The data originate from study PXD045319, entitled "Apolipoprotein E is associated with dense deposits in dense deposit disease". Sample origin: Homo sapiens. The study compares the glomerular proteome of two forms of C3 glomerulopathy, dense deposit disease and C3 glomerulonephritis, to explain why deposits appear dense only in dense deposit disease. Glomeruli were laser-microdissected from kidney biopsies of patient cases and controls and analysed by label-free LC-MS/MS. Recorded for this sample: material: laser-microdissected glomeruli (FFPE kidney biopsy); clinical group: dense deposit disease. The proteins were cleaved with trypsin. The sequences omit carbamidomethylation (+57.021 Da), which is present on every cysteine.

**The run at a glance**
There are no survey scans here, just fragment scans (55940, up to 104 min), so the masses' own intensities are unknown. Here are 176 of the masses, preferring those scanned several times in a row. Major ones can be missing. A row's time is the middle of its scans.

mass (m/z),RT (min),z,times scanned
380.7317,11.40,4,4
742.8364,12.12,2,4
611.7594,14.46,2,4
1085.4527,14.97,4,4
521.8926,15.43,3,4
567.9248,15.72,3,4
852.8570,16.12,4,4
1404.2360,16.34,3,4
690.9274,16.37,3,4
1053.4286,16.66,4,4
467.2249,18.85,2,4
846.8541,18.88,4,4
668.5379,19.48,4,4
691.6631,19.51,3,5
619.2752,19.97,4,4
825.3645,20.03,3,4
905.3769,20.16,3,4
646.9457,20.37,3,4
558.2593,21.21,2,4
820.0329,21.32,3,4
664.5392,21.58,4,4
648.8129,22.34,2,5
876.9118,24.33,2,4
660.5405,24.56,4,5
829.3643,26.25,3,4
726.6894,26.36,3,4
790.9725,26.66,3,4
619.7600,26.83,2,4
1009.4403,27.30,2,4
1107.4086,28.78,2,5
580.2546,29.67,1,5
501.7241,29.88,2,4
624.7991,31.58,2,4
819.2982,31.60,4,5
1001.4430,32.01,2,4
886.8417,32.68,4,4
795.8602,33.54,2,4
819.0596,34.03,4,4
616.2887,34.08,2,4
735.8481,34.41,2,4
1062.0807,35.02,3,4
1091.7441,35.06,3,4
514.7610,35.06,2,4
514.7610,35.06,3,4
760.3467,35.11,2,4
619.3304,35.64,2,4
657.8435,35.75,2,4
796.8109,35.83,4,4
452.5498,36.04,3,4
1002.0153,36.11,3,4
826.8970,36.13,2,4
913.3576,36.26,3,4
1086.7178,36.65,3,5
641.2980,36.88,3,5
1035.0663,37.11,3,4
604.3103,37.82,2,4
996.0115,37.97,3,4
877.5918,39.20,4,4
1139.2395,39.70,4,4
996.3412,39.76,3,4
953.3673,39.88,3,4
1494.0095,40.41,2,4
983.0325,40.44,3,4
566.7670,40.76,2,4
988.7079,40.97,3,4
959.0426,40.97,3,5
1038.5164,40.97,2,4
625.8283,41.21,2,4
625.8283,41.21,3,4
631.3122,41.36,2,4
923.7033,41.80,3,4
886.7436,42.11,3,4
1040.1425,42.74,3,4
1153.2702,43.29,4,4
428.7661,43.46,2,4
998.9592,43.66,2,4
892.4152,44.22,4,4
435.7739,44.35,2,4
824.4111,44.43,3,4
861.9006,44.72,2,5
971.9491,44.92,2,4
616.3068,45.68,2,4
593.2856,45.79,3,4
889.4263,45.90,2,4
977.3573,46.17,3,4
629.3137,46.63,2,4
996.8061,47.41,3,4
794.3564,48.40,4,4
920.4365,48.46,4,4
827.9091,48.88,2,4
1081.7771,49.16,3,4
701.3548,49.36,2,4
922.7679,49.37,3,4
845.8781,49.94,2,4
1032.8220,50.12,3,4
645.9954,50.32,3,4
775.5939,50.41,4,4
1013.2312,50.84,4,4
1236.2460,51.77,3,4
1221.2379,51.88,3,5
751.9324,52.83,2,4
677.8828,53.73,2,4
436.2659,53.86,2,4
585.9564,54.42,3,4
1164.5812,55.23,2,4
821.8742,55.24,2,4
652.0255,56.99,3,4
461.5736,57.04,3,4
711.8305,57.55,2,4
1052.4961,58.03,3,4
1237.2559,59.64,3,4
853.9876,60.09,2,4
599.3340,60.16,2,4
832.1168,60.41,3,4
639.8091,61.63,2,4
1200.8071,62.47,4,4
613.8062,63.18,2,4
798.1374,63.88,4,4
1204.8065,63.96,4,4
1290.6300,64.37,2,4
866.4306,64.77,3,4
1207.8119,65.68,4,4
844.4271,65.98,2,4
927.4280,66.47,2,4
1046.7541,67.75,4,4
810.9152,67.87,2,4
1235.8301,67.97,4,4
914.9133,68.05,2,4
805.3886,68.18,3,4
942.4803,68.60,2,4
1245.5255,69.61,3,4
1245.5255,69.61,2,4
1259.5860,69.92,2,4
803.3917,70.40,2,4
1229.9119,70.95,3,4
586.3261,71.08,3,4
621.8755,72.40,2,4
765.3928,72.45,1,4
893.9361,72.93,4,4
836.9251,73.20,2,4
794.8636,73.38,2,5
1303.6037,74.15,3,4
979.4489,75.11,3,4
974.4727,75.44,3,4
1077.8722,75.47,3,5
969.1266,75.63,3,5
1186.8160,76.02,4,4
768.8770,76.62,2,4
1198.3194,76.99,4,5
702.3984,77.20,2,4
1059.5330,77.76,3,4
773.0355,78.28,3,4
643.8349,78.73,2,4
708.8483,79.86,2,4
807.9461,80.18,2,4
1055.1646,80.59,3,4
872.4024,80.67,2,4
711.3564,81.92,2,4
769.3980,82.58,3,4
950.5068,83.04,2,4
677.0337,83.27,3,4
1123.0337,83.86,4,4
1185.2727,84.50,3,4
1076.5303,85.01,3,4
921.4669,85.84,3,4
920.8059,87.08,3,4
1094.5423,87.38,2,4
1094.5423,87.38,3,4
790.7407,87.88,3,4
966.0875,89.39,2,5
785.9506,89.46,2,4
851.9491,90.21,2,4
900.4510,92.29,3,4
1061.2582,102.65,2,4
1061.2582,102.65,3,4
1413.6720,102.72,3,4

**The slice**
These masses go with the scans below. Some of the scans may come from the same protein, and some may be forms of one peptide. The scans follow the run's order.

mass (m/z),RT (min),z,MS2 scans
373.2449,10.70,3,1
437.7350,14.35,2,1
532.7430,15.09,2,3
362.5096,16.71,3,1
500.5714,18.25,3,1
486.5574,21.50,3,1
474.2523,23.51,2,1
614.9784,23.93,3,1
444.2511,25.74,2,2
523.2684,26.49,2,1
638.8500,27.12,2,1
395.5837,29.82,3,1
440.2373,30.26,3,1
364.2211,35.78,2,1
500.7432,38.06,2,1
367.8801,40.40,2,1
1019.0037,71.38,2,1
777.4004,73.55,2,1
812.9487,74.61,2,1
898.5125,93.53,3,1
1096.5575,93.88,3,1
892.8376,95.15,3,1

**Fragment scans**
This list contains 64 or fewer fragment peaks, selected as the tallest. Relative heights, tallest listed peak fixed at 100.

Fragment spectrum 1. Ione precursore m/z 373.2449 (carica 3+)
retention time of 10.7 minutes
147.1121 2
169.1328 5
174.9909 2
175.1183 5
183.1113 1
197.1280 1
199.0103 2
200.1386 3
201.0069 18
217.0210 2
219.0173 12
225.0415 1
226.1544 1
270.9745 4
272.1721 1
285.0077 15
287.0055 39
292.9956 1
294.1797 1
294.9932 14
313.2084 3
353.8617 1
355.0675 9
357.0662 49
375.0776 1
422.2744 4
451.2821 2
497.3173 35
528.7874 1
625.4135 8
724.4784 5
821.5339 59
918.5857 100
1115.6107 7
Interpreted peaks: 918.5857 y8 | 821.5339 y7 | 497.3173 y4 | 625.4135 y5 | 169.1328 int PV-CO | 724.4784 y6 | 175.1183 y1 | 422.2744 int KPPV | 313.2084 y5++ | 200.1386 b2 | 451.2821 y8-NH3++ | 197.1280 int PV | 183.1113 b2-NH3 | 272.1721 y2 | 294.1797 int PPV | 226.1544 int KP
Candidate: AKPPVKPKPR
Assignment confidence: 0.99
Other contenders: -
Protein: 182 kDa tankyrase-1-binding protein (TNKS1BP1, Q9C0C2)

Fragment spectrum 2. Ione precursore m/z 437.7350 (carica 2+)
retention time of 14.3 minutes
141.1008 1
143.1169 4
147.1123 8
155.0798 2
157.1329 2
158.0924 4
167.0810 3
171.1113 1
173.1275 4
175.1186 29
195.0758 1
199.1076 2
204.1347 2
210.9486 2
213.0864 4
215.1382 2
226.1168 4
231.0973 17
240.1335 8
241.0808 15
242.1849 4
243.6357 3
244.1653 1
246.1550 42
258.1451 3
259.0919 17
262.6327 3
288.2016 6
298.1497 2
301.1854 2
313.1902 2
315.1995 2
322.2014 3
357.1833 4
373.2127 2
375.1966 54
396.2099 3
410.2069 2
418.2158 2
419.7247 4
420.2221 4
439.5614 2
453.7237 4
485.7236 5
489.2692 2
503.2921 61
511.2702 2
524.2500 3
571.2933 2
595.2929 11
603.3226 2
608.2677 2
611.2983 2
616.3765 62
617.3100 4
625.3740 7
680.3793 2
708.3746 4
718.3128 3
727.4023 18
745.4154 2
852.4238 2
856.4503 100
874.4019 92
Interpreted peaks: 616.3765 y5 | 503.2921 y4 | 375.1966 y3 | 246.1550 y2 | 175.1186 y1 | 727.4023 y6-H2O | 231.0973 a2 | 259.0919 b2 | 241.0808 b2-H2O | 240.1335 int KE-H2O | 242.1849 int LK | 357.1833 y3-H2O | 158.0924 y1-NH3 | 243.6357 y4-NH3++ | 258.1451 int KE | 745.4154 y6 | 611.2983 b5-H2O | 373.2127 y6++
Candidate: EELKEAR
Assignment confidence: 0.99
Other contenders: -
Protein: Lamin-B2 (LMNB2, Q03252) (or a close relative)

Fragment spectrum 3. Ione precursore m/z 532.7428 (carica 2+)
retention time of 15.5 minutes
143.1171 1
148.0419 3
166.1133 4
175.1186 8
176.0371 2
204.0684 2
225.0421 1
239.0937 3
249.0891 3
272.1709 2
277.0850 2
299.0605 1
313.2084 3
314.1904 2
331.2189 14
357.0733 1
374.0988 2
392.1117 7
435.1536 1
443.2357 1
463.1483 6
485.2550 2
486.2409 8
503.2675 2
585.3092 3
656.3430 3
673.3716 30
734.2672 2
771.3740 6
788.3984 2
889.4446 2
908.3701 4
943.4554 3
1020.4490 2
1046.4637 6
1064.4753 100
Interpreted peaks: 1064.4753 parent | 331.2189 y2 | 175.1186 y1 | 771.3740 y6-NH3 | 249.0891 a2 | 313.2084 y2-H2O | 788.3984 y6 | 314.1904 y2-NH3 | 277.0850 b2 | 734.2672 b6 | 443.2357 y3-NH3
Candidate: M[+15.9949]EQEAERR
Assignment confidence: 0.90
Other contenders: -
Protein: RNA-binding protein 25 (RBM25, P49756)

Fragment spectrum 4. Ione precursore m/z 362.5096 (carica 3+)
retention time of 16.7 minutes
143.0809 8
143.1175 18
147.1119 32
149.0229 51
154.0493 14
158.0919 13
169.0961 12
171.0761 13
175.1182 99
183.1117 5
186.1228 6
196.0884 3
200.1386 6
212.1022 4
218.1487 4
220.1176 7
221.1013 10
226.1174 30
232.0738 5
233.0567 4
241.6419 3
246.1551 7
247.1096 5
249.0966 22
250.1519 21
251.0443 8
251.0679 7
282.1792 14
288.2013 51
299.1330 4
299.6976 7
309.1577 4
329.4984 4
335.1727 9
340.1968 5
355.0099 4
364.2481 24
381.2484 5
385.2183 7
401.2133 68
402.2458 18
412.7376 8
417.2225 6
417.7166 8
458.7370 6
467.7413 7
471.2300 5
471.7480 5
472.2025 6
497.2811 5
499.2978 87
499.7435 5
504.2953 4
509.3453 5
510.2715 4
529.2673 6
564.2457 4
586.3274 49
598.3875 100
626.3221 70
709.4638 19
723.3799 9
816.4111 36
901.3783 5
Interpreted peaks: 175.1182 y1 | 499.2978 y4 | 288.2013 y2 | 586.3274 y5 | 250.1519 y4++ | 402.2458 y3 | 171.0761 b2-CH4SO | 158.0919 y1-NH3 | 723.3799 y6 | 417.7166 y7-NH3++ | 467.7413 y8-CH4SO++ | 385.2183 y3-NH3 | 417.2225 y7-H2O++ | 499.7435 y8++ | 299.1330 b3-CH4SO | 241.6419 y4-NH3++
Candidate: SM[+15.9949]QHSPNLR
Assignment confidence: 0.99
Other contenders: -
Protein: Isoform 2 of Nebulette (NEBL, O76041-2) (or a close relative)

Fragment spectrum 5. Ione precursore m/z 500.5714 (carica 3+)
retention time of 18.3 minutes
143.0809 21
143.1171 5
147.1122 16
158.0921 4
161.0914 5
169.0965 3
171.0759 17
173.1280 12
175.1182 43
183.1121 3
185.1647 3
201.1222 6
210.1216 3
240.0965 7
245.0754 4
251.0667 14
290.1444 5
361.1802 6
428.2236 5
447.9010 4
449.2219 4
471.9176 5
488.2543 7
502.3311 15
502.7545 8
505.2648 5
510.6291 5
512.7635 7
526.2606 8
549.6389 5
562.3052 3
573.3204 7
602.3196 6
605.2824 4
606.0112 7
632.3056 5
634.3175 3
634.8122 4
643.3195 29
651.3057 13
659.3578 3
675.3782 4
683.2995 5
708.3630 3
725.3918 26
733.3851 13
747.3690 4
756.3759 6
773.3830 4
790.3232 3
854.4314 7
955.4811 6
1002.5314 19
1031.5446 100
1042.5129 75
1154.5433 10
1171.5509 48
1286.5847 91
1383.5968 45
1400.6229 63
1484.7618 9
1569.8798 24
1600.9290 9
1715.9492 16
Interpreted peaks: 1286.5847 y11 | 1042.5129 y9 | 1400.6229 y12 | 1171.5509 y10 | 1383.5968 y12-NH3 | 175.1182 y1 | 725.3918 y6 | 526.2606 y4 | 854.4314 y7 | 955.4811 y8 | 158.0921 y1-NH3 | 245.0754 int DE | 708.3630 y6-NH3
Candidate: VNDESTEGK[+14.0157]TSYR
Assignment confidence: 0.90
Other contenders: -
Protein: Apolipoprotein B-100 (APOB, P04114)

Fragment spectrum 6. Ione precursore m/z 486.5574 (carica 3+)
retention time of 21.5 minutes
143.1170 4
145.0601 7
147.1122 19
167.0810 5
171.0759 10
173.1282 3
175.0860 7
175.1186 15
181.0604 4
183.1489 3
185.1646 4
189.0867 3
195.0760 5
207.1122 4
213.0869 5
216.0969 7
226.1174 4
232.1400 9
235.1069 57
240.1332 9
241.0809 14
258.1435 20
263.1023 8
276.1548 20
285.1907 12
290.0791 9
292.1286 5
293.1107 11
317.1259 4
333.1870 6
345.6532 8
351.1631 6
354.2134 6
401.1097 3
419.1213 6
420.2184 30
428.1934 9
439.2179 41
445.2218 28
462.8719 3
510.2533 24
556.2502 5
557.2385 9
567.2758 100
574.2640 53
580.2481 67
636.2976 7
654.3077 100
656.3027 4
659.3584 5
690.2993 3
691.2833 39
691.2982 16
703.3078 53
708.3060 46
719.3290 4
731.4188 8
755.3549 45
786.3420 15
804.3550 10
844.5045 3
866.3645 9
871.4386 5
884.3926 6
Interpreted peaks: 567.2758 y5 | 654.3077 y6 | 235.1069 int AY | 574.2640 b5 | 703.3078 b6 | 755.3549 y7 | 439.2179 y3 | 445.2218 b4 | 510.2533 y4 | 276.1548 y2 | 258.1435 y2-H2O | 147.1122 y1 | 786.3420 b7-H2O | 285.1907 b3 | 293.1107 int YE | 804.3550 b7 | 171.0759 int TS-H2O | 428.1934 b4-NH3 | 557.2385 b5-NH3 | 290.0791 int CE | 145.0601 int SG | 216.0969 int SGA | 636.2976 y6-H2O | 884.3926 y8 | 419.1213 int CEE | 292.1286 int GAY | 556.2502 b5-H2O | 317.1259 int GVC | 207.1122 int AY-CO | 401.1097 int CEE-H2O | 189.0867 int TS
Candidate: KGVCEETSGAYEK
Assignment confidence: 0.99
Other contenders: -
Protein: Protein AMBP (AMBP, P02760)

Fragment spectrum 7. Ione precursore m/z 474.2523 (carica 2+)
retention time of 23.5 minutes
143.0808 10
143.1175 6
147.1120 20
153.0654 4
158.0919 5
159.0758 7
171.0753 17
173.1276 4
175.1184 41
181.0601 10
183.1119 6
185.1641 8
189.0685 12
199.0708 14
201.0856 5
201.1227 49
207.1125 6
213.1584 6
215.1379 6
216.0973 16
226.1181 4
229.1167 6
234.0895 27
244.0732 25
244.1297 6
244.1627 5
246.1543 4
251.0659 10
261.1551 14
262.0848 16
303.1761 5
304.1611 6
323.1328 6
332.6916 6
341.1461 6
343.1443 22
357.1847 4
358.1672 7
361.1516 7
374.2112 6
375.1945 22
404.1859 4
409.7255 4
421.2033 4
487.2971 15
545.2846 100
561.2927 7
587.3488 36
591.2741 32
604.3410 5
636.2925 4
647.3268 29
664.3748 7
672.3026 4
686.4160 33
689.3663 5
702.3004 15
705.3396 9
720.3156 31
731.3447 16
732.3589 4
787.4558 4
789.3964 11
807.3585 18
Interpreted peaks: 587.3488 y5 | 686.4160 y6 | 234.0895 a2 | 244.0732 b2-H2O | 343.1443 b3-H2O | 375.1945 y3 | 147.1120 y1 | 262.0848 b2 | 261.1551 y2 | 358.1672 y3-NH3 | 361.1516 b3 | 244.1297 y2-NH3 | 787.4558 y7 | 357.1847 y3-H2O
Candidate: CTVIVNNK
Assignment confidence: 0.99
Other contenders: -
Protein: Platelet endothelial cell adhesion molecule (PECAM1, P16284)

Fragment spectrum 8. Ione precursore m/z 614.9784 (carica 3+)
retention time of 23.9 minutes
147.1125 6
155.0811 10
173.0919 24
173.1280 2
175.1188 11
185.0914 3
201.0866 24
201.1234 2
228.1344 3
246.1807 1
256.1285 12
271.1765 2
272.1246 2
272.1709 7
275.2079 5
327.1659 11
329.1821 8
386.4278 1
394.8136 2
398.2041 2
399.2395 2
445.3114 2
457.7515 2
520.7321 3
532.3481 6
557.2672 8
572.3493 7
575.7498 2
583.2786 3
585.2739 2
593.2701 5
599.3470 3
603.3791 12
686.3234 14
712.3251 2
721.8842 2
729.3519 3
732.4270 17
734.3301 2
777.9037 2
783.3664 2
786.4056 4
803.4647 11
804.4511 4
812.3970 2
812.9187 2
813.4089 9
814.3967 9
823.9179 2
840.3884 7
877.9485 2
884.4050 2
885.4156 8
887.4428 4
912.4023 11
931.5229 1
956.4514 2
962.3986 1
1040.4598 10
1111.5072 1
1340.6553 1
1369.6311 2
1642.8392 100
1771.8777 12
Interpreted peaks: 1642.8392 y15 | 173.0919 a2 | 201.0866 b2 | 732.4270 y7 | 603.3791 y6 | 1771.8777 y16 | 803.4647 y8 | 912.4023 b8 | 1040.4598 b9 | 813.4089 y15-NH3++ | 557.2672 b5 | 329.1821 int ASGL | 840.3884 b16-NH3++ | 532.3481 y5 | 147.1125 y1 | 275.2079 y2 | 786.4056 y14++ | 520.7321 b9++ | 812.9187 y15-H2O++ | 884.4050 a8 | 783.3664 b7 | 777.9037 y14-NH3++ | 272.1246 b3 | 721.8842 y13++ | 457.7515 y9-NH3++ | 445.3114 y4 | 1111.5072 b10 | 931.5229 y9
Candidate: AEAERPEEQAEASGLKK
Assignment confidence: 0.99
Other contenders: -
Protein: A-kinase anchor protein 12 (AKAP12, Q02952)

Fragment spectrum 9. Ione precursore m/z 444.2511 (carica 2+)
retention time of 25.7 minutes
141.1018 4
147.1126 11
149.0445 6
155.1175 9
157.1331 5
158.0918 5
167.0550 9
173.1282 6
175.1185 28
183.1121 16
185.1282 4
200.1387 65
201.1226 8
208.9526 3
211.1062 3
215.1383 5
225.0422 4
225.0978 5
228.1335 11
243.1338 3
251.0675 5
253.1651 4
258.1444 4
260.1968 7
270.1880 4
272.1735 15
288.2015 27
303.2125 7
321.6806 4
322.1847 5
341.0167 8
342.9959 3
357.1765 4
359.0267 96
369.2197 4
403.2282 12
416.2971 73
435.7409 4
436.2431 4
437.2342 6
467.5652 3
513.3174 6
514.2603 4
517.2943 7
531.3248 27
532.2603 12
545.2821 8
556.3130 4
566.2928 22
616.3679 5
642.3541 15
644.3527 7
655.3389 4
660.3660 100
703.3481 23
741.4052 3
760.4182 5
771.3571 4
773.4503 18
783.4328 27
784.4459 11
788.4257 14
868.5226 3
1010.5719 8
Interpreted peaks: 660.3660 y5 | 416.2971 y3 | 200.1387 a2 | 531.3248 y4 | 773.4503 y6 | 642.3541 y5-H2O | 147.1126 y1 | 228.1335 b2 | 303.2125 y2 | 513.3174 y4-H2O | 215.1383 int LE-CO | 436.2431 parent-NH3++ 13C | 435.7409 parent-NH3++ | 514.2603 int EDIR | 357.1765 b3 | 321.6806 y5-H2O++ | 211.1062 b2-NH3 | 243.1338 int LE
Candidate: NLEDIRK
Assignment confidence: 0.90
Other contenders: -

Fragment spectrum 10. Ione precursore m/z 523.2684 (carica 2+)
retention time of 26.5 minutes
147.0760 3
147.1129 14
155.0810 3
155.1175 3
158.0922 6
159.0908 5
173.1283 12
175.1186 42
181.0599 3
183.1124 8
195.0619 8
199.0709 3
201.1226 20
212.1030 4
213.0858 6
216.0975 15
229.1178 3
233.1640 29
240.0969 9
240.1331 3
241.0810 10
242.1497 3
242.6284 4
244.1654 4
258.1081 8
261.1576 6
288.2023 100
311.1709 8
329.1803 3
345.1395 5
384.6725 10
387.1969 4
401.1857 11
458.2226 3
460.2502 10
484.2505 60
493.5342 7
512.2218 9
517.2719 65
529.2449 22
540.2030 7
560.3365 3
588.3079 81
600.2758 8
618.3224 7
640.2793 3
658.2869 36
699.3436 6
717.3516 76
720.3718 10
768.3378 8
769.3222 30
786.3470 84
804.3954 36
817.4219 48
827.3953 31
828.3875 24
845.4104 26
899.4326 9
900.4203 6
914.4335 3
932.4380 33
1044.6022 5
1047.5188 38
Interpreted peaks: 288.2023 y2 | 588.3079 y6 | 717.3516 y7 | 517.2719 y5 | 175.1186 y1 | 932.4380 y9 | 827.3953 y8-H2O | 845.4104 y8 | 828.3875 y8-NH3 | 201.1226 b2 | 216.0975 int SQ | 173.1283 a2 | 460.2502 y4 | 240.0969 int QE-H2O | 311.1709 b3-H2O | 183.1124 b2-H2O | 258.1081 int QE | 158.0922 y1-NH3 | 699.3436 y7-H2O | 345.1395 int SQE | 458.2226 b4 | 229.1178 int DL | 329.1803 b3 | 914.4335 y9-H2O
Candidate: LSQEAGGDLR
Assignment confidence: 0.99
Other contenders: -
Protein: Integrin alpha-3 (ITGA3, P26006)

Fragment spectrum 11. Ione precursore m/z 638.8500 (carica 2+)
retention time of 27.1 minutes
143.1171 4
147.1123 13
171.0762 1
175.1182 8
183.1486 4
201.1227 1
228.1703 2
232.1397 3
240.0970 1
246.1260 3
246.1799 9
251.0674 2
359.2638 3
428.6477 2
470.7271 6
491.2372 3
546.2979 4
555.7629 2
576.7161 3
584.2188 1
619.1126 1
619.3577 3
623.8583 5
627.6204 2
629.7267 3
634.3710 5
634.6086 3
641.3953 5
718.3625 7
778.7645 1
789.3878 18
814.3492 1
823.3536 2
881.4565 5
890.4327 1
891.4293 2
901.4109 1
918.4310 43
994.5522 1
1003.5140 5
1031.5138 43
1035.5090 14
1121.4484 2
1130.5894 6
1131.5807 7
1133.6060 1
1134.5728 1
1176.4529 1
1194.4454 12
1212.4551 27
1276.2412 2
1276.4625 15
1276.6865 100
Interpreted peaks: 1276.6865 parent | 918.4310 b8 | 1031.5138 b9 | 789.3878 b7 | 147.1123 y1 | 246.1799 y2 | 1130.5894 b10 | 1003.5140 a9 | 359.2638 y3 | 228.1703 y2-H2O | 901.4109 b8-NH3 | 890.4327 a8
Candidate: TRSIMAEELVK
Assignment confidence: 0.90
Other contenders: -
Protein: TATA element modulatory factor (TMF1, P82094)

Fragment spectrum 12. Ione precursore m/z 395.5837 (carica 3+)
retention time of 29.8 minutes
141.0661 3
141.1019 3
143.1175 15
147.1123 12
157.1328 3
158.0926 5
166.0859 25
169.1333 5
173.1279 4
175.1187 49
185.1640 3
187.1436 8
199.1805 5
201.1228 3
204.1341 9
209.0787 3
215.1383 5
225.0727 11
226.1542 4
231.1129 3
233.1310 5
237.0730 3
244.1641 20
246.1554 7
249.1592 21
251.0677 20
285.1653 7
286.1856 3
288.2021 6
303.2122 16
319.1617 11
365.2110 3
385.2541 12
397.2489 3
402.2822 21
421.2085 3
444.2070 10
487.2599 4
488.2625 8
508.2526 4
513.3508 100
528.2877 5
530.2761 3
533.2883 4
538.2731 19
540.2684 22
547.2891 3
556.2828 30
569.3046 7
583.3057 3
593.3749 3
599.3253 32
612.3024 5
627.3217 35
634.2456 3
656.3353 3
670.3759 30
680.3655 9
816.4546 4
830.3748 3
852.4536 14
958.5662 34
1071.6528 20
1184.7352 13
Interpreted peaks: 175.1187 y1 | 958.5662 y8 | 670.3759 b6 | 402.2822 y3 | 1071.6528 y9 | 303.2122 y2 | 1184.7352 parent | 385.2541 y3-NH3 | 444.2070 int K[+14.0157]EGD | 199.1805 a2 | 158.0926 y1-NH3 | 816.4546 y7 | 286.1856 y2-NH3
Candidate: LIK[+14.0157]EGDIVKR
Assignment confidence: 0.85
Other contenders: -
Protein: ATP synthase F(1) complex subunit alpha, mitochondrial (ATP5F1A, P25705)

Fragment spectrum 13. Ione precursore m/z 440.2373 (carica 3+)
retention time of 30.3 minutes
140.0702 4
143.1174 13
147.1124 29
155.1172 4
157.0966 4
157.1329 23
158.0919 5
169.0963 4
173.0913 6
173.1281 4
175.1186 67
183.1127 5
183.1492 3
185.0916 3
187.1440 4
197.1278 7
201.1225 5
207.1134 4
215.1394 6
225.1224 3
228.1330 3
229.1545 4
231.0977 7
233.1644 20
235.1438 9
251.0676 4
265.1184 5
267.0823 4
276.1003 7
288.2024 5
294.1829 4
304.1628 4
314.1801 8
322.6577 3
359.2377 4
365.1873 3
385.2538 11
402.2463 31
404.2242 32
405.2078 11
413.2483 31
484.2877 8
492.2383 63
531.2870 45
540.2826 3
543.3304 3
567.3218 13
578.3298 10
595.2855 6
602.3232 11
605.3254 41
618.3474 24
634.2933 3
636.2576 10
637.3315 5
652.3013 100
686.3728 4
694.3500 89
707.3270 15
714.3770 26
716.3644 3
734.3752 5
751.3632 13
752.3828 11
Interpreted peaks: 175.1186 y1 | 492.2383 y4 | 605.3254 y5 | 413.2483 b4 | 714.3770 b7 | 567.3218 b6-H2O | 385.2538 a4 | 405.2078 y3 | 314.1801 b3 | 484.2877 b5 | 183.1127 b2-NH3 | 734.3752 y6 | 158.0919 y1-NH3 | 304.1628 y2 | 716.3644 y6-H2O
Candidate: K[+14.0157]GNVATEISTER
Assignment confidence: 0.90
Other contenders: -
Protein: Apolipoprotein B-100 (APOB, P04114)

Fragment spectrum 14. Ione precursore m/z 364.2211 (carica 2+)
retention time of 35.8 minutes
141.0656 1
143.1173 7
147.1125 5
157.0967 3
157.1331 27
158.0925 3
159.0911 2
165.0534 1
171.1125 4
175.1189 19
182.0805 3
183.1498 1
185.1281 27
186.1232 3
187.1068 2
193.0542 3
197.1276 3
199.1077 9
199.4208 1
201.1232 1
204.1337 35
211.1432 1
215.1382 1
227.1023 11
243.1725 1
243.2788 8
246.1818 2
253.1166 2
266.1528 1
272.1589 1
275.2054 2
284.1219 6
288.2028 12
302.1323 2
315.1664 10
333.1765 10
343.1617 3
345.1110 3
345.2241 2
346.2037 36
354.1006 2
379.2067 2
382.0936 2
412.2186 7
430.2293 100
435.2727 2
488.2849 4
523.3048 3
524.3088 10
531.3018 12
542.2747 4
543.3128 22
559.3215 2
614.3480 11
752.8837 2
Interpreted peaks: 430.2293 y4 | 204.1337 y2 | 185.1281 b2 | 157.1331 a2 | 543.3128 y5 | 614.3480 y6 | 227.1023 int PE | 315.1664 y3-H2O | 333.1765 y3 | 524.3088 b5 | 199.1077 int PE-CO | 412.2186 y4-H2O | 284.1219 int PEG | 147.1125 y1 | 186.1232 y2-H2O | 187.1068 y2-NH3 | 272.1589 y5++ | 183.1498 int IP-CO | 211.1432 int IP
Candidate: LAIPEGK
Assignment confidence: 0.99
Other contenders: -
Protein: Apolipoprotein B-100 (APOB, P04114)

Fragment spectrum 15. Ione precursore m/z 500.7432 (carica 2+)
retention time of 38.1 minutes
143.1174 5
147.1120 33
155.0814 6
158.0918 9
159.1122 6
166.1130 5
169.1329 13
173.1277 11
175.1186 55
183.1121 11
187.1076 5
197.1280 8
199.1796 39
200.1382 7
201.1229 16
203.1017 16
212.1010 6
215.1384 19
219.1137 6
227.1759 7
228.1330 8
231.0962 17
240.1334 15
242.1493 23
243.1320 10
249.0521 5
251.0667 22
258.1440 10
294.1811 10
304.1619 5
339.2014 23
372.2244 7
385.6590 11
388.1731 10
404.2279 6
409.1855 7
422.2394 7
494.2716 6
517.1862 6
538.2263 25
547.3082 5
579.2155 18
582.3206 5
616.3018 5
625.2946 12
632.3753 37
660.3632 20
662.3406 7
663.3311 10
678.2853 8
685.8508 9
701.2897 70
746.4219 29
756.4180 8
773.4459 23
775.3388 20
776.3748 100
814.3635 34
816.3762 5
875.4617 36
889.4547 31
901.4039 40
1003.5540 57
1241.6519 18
Interpreted peaks: 701.2897 y5 | 175.1186 y1 | 901.4039 y7 | 814.3635 y6 | 538.2263 y4 | 663.3311 b6 | 158.0918 y1-NH3 | 409.1855 y3 | 159.1122 a2 | 187.1076 b2
Candidate: VSIYEAM[+31.9898]R
Assignment confidence: 0.90
Other contenders: -
Protein: Plectin (PLEC, Q15149)

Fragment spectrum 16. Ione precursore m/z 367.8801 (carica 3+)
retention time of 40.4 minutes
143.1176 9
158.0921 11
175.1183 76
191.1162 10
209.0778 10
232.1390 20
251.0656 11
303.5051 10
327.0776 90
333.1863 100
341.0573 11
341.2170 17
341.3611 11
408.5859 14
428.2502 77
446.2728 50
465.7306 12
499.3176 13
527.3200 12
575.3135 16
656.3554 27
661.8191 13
Interpreted peaks: no assignments
Candidate: unidentified

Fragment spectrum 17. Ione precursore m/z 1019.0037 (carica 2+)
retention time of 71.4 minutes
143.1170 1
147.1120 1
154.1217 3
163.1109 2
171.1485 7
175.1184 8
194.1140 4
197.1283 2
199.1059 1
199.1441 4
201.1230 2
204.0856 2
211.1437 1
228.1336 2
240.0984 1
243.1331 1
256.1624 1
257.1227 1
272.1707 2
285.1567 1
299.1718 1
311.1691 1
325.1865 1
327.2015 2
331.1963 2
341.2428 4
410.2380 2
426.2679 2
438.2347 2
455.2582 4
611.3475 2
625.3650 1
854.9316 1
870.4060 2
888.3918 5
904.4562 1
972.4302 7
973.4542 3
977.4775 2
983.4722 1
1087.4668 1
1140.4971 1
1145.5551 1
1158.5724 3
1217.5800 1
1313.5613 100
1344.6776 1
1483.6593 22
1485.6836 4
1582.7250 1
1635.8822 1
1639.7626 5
Interpreted peaks: 1313.5613 y11 | 1483.6593 y13 | 175.1184 y1 | 171.1485 a2 | 972.4302 y8 | 1639.7626 y15 | 455.2582 b5 | 199.1441 b2 | 611.3475 b7 | 438.2347 b5-NH3 | 327.2015 int GVGI | 201.1230 int SI | 211.1437 int IP | 257.1227 int AQG | 285.1567 int QGV | 1582.7250 y14 | 299.1718 int VAQ | 1087.4668 y9
Candidate: VVAQGVGIPEDSIFTM[+31.9898]ADR
Assignment confidence: 0.85
Other contenders: -
Protein: Protein AMBP (AMBP, P02760)

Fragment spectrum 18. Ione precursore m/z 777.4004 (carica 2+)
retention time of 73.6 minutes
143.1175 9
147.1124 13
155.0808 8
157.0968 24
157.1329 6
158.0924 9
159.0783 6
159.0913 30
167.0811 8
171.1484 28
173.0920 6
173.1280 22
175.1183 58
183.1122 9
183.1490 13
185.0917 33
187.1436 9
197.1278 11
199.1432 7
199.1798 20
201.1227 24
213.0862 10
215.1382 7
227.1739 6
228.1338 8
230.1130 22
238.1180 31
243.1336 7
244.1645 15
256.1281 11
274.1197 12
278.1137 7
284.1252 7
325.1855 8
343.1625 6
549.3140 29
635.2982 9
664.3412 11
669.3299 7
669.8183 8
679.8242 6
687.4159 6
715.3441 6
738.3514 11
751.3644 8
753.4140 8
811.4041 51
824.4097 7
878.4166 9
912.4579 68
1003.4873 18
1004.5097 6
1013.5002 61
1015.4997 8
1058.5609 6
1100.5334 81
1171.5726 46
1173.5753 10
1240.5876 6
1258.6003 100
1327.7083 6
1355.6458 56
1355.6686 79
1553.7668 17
Interpreted peaks: 1258.6003 y11 | 1100.5334 y9 | 1355.6686 y12 | 912.4579 y7 | 1013.5002 y8 | 175.1183 y1 | 811.4041 y6 | 1171.5726 y10 | 185.0917 int PS | 238.1180 int PSA-H2O | 549.3140 y4 | 171.1484 a2 | 157.0968 int PS-CO | 664.3412 y5 | 197.1278 int VP | 256.1281 int PSA | 158.0924 y1-NH3 | 167.0811 int PS-H2O | 669.8183 y12-NH3++ | 669.3299 y12-H2O++ | 199.1432 b2 | 1240.5876 y11-H2O | 343.1625 int PSAS
Candidate: VVPSASTTFDNFLR
Assignment confidence: 0.99
Other contenders: -
Protein: ADAM DEC1 (ADAMDEC1, O15204)

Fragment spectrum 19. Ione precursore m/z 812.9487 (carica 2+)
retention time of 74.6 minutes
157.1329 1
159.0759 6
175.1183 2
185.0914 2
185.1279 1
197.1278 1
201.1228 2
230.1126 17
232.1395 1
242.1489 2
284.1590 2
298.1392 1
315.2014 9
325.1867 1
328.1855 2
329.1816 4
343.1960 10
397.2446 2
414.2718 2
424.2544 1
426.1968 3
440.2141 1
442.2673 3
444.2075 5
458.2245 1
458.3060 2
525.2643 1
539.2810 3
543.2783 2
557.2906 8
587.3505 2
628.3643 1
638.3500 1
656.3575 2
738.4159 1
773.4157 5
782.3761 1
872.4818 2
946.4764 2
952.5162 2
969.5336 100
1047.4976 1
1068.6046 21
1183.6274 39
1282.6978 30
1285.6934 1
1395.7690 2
Interpreted peaks: 969.5336 y9 | 1183.6274 y11 | 1282.6978 y12 | 1068.6046 y10 | 230.1126 b3 | 343.1960 b4 | 315.2014 a4 | 557.2906 b6 | 159.0759 b2 | 773.4157 y7 | 539.2810 b6-H2O | 442.2673 b5 | 458.3060 y4 | 872.4818 y8 | 414.2718 a5 | 587.3505 y5 | 328.1855 int IVD | 242.1489 int GAI | 656.3575 b7 | 1395.7690 y13 | 175.1183 y1 | 232.1395 y2 | 185.1279 int AI | 325.1867 b4-H2O | 424.2544 b5-H2O | 157.1329 int AI-CO | 197.1278 int VP | 628.3643 a7 | 638.3500 b7-H2O
Candidate: TGAIVDVPVGEELLGR
Assignment confidence: 0.99
Other contenders: -
Protein: ATP synthase F(1) complex subunit alpha, mitochondrial (ATP5F1A, P25705)

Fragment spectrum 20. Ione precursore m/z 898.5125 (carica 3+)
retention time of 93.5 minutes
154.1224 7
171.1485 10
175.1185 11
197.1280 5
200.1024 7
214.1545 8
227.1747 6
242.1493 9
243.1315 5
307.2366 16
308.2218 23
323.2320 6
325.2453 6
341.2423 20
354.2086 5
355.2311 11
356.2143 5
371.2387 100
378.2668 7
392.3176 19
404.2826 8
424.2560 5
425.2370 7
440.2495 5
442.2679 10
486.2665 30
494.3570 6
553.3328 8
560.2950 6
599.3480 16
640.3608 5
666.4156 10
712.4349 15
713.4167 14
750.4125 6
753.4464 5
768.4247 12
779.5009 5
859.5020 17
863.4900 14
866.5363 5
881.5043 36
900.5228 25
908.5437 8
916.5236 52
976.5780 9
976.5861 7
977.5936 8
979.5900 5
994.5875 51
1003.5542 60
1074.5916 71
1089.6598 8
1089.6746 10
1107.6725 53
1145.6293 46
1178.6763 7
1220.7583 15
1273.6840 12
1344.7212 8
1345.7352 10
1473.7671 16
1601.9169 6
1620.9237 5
Interpreted peaks: 371.2387 y3 | 1074.5916 y10 | 1003.5542 y9 | 1107.6725 b11 | 916.5236 y8 | 994.5875 b10 | 1145.6293 y11 | 881.5043 b9 | 486.2665 y4 | 859.5020 y7 | 599.3480 y5 | 1473.7671 y14 | 1220.7583 b12 | 712.4349 y6 | 863.4900 b9-H2O | 1273.6840 y12 | 768.4247 b8 | 175.1185 y1 | 355.2311 b3 | 1345.7352 y13 13C | 442.2679 b4 | 242.1493 b2 | 553.3328 int PGTALI | 977.5936 b10-H2O 13C | 214.1545 a2 | 1344.7212 y13 | 1089.6598 b11-H2O | 200.1024 int AQ | 976.5861 b10-H2O | 425.2370 b4-NH3 | 227.1747 int LL | 750.4125 b8-H2O | 1601.9169 b16-H2O | 243.1315 int LE | 440.2495 int PGTAL | 197.1280 int PV | 354.2086 y3-NH3 | 424.2560 b4-H2O | 356.2143 int LLE
Candidate: QLLSPGTALILLEAQAASGFLLDPVR
Assignment confidence: 0.99
Other contenders: -
Protein: Plectin (PLEC, Q15149)

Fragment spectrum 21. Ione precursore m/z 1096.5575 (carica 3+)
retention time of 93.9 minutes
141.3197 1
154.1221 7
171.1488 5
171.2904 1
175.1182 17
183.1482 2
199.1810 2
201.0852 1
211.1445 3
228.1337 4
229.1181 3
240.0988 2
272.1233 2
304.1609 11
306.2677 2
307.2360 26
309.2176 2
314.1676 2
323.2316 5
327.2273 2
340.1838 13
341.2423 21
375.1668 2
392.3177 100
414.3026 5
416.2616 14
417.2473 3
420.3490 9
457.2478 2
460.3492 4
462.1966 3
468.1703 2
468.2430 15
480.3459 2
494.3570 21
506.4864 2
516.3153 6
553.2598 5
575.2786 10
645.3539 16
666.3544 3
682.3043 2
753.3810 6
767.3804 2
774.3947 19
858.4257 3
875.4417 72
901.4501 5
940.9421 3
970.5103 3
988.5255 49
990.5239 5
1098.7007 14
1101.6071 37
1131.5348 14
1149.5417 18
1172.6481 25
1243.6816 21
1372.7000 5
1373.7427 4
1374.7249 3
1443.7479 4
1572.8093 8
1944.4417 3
Interpreted peaks: 875.4417 y7 | 988.5255 y8 | 1101.6071 y9 | 1172.6481 y10 | 1243.6816 y11 | 774.3947 y6 | 1149.5417 b11 | 175.1182 y1 | 645.3539 y5 | 468.2430 int PLEQ | 1131.5348 b11-H2O | 340.1838 int EPL | 304.1609 y2 | 575.2786 b5 | 1572.8093 y14 | 516.3153 y4 | 228.1337 int QV | 1443.7479 y13 | 462.1966 b4 | 858.4257 y7-NH3 | 417.2473 y3 | 970.5103 y8-H2O | 229.1181 int VE | 211.1445 int PL | 375.1668 int PSW[+3.9949] | 272.1233 b3 | 183.1482 int PL-CO | 201.0852 int EA
Candidate: SPSW[+3.9949]ISASVTEPLEQVEAEAALLTEEVLER
Assignment confidence: 0.90
Other contenders: -
Protein: A-kinase anchor protein 12 (AKAP12, Q02952)

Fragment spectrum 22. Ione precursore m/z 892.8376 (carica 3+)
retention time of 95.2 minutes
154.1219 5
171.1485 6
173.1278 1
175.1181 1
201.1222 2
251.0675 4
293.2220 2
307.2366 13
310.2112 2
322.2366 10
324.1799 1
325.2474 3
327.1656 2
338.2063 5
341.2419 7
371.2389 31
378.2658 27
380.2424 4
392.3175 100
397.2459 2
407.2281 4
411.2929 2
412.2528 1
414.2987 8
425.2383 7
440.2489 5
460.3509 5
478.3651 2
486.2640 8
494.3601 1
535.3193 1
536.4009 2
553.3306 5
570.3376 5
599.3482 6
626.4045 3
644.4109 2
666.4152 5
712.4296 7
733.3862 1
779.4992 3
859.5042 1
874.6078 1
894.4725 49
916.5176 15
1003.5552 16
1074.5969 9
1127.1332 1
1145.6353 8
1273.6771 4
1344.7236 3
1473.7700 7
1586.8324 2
Against scan 20, this peptide measures about 17.02 Da lighter. The peaks in common include that scan's y7, y8, y9, y10, y11, y12, y13 and y14. Shifted by that mass: that scan's b3 to 338.2063, b4 to 425.2383.
Interpreted peaks: 371.2389 y3 | 1003.5552 y9 | 916.5176 y8 | 1074.5969 y10 | 486.2640 y4 | 1145.6353 y11 | 1473.7700 y14 | 425.2383 b4 | 712.4296 y6 | 599.3482 y5 | 553.3306 int PGTALI | 338.2063 b3 | 440.2489 int PGTAL | 1273.6771 y12 | 407.2281 b4-H2O | 1344.7236 y13 | 327.1656 int PGTA | 310.2112 a3 | 1586.8324 y15 | 397.2459 a4 | 411.2929 int ALIL | 175.1181 y1 | 733.3862 b8-H2O | 859.5042 y7
Candidate: [-17.0265]-QLLSPGTALILLEAQAASGFLLDPVR
Assignment confidence: 0.99
Other contenders: -
Protein: Plectin (PLEC, Q15149)

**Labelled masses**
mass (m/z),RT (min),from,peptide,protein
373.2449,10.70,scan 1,AKPPVKPKPR,TNKS1BP1
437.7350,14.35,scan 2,EELKEAR,LMNB2 (or a close relative)
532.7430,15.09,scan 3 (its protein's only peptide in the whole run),M[+15.9949]EQEAERR,RBM25 (rests on one peptide)
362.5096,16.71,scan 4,SM[+15.9949]QHSPNLR,NEBL (or a close relative)
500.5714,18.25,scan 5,VNDESTEGK[+14.0157]TSYR,APOB
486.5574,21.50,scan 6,KGVCEETSGAYEK,AMBP
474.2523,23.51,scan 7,CTVIVNNK,PECAM1
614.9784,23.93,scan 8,AEAERPEEQAEASGLKK,AKAP12
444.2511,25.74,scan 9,NLEDIRK,-
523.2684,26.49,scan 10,LSQEAGGDLR,ITGA3
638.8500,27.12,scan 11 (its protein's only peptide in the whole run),TRSIMAEELVK,TMF1 (rests on one peptide)
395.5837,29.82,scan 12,LIK[+14.0157]EGDIVKR,ATP5F1A
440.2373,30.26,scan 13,K[+14.0157]GNVATEISTER,APOB
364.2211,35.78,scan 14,LAIPEGK,APOB
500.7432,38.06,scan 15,VSIYEAM[+31.9898]R,PLEC
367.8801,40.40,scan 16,not assigned,-
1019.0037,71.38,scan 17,VVAQGVGIPEDSIFTM[+31.9898]ADR,AMBP
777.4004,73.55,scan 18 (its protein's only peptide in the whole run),VVPSASTTFDNFLR,ADAMDEC1 (rests on one peptide)
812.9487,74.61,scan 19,TGAIVDVPVGEELLGR,ATP5F1A
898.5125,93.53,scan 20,QLLSPGTALILLEAQAASGFLLDPVR,PLEC
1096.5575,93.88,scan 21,SPSW[+3.9949]ISASVTEPLEQVEAEAALLTEEVLER,AKAP12
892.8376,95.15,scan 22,[-17.0265]-QLLSPGTALILLEAQAASGFLLDPVR,PLEC

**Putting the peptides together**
- Scans 5, 13 and 14: 3 peptides of Apolipoprotein B-100 (APOB, P04114). These scans cover residues 133-139, 196-207 and 1079-1091 of its 4563 residues.
- Scans 6 and 17: 2 peptides of Protein AMBP (AMBP, P02760). These scans cover residues 88-100 and 167-185 of its 352 residues.
- Scans 8 and 21: 2 peptides of A-kinase anchor protein 12 (AKAP12, Q02952). These scans cover residues 910-939 and 1072-1088 of its 1782 residues.
- Scans 12 and 19: 2 peptides of ATP synthase F(1) complex subunit alpha, mitochondrial (ATP5F1A, P25705). These scans cover residues 124-149 of its 553 residues.
- Scans 15, 20 and 22: 2 peptides of Plectin (PLEC, Q15149). These scans cover residues 2856-2881 and 3506-3513 of its 4684 residues.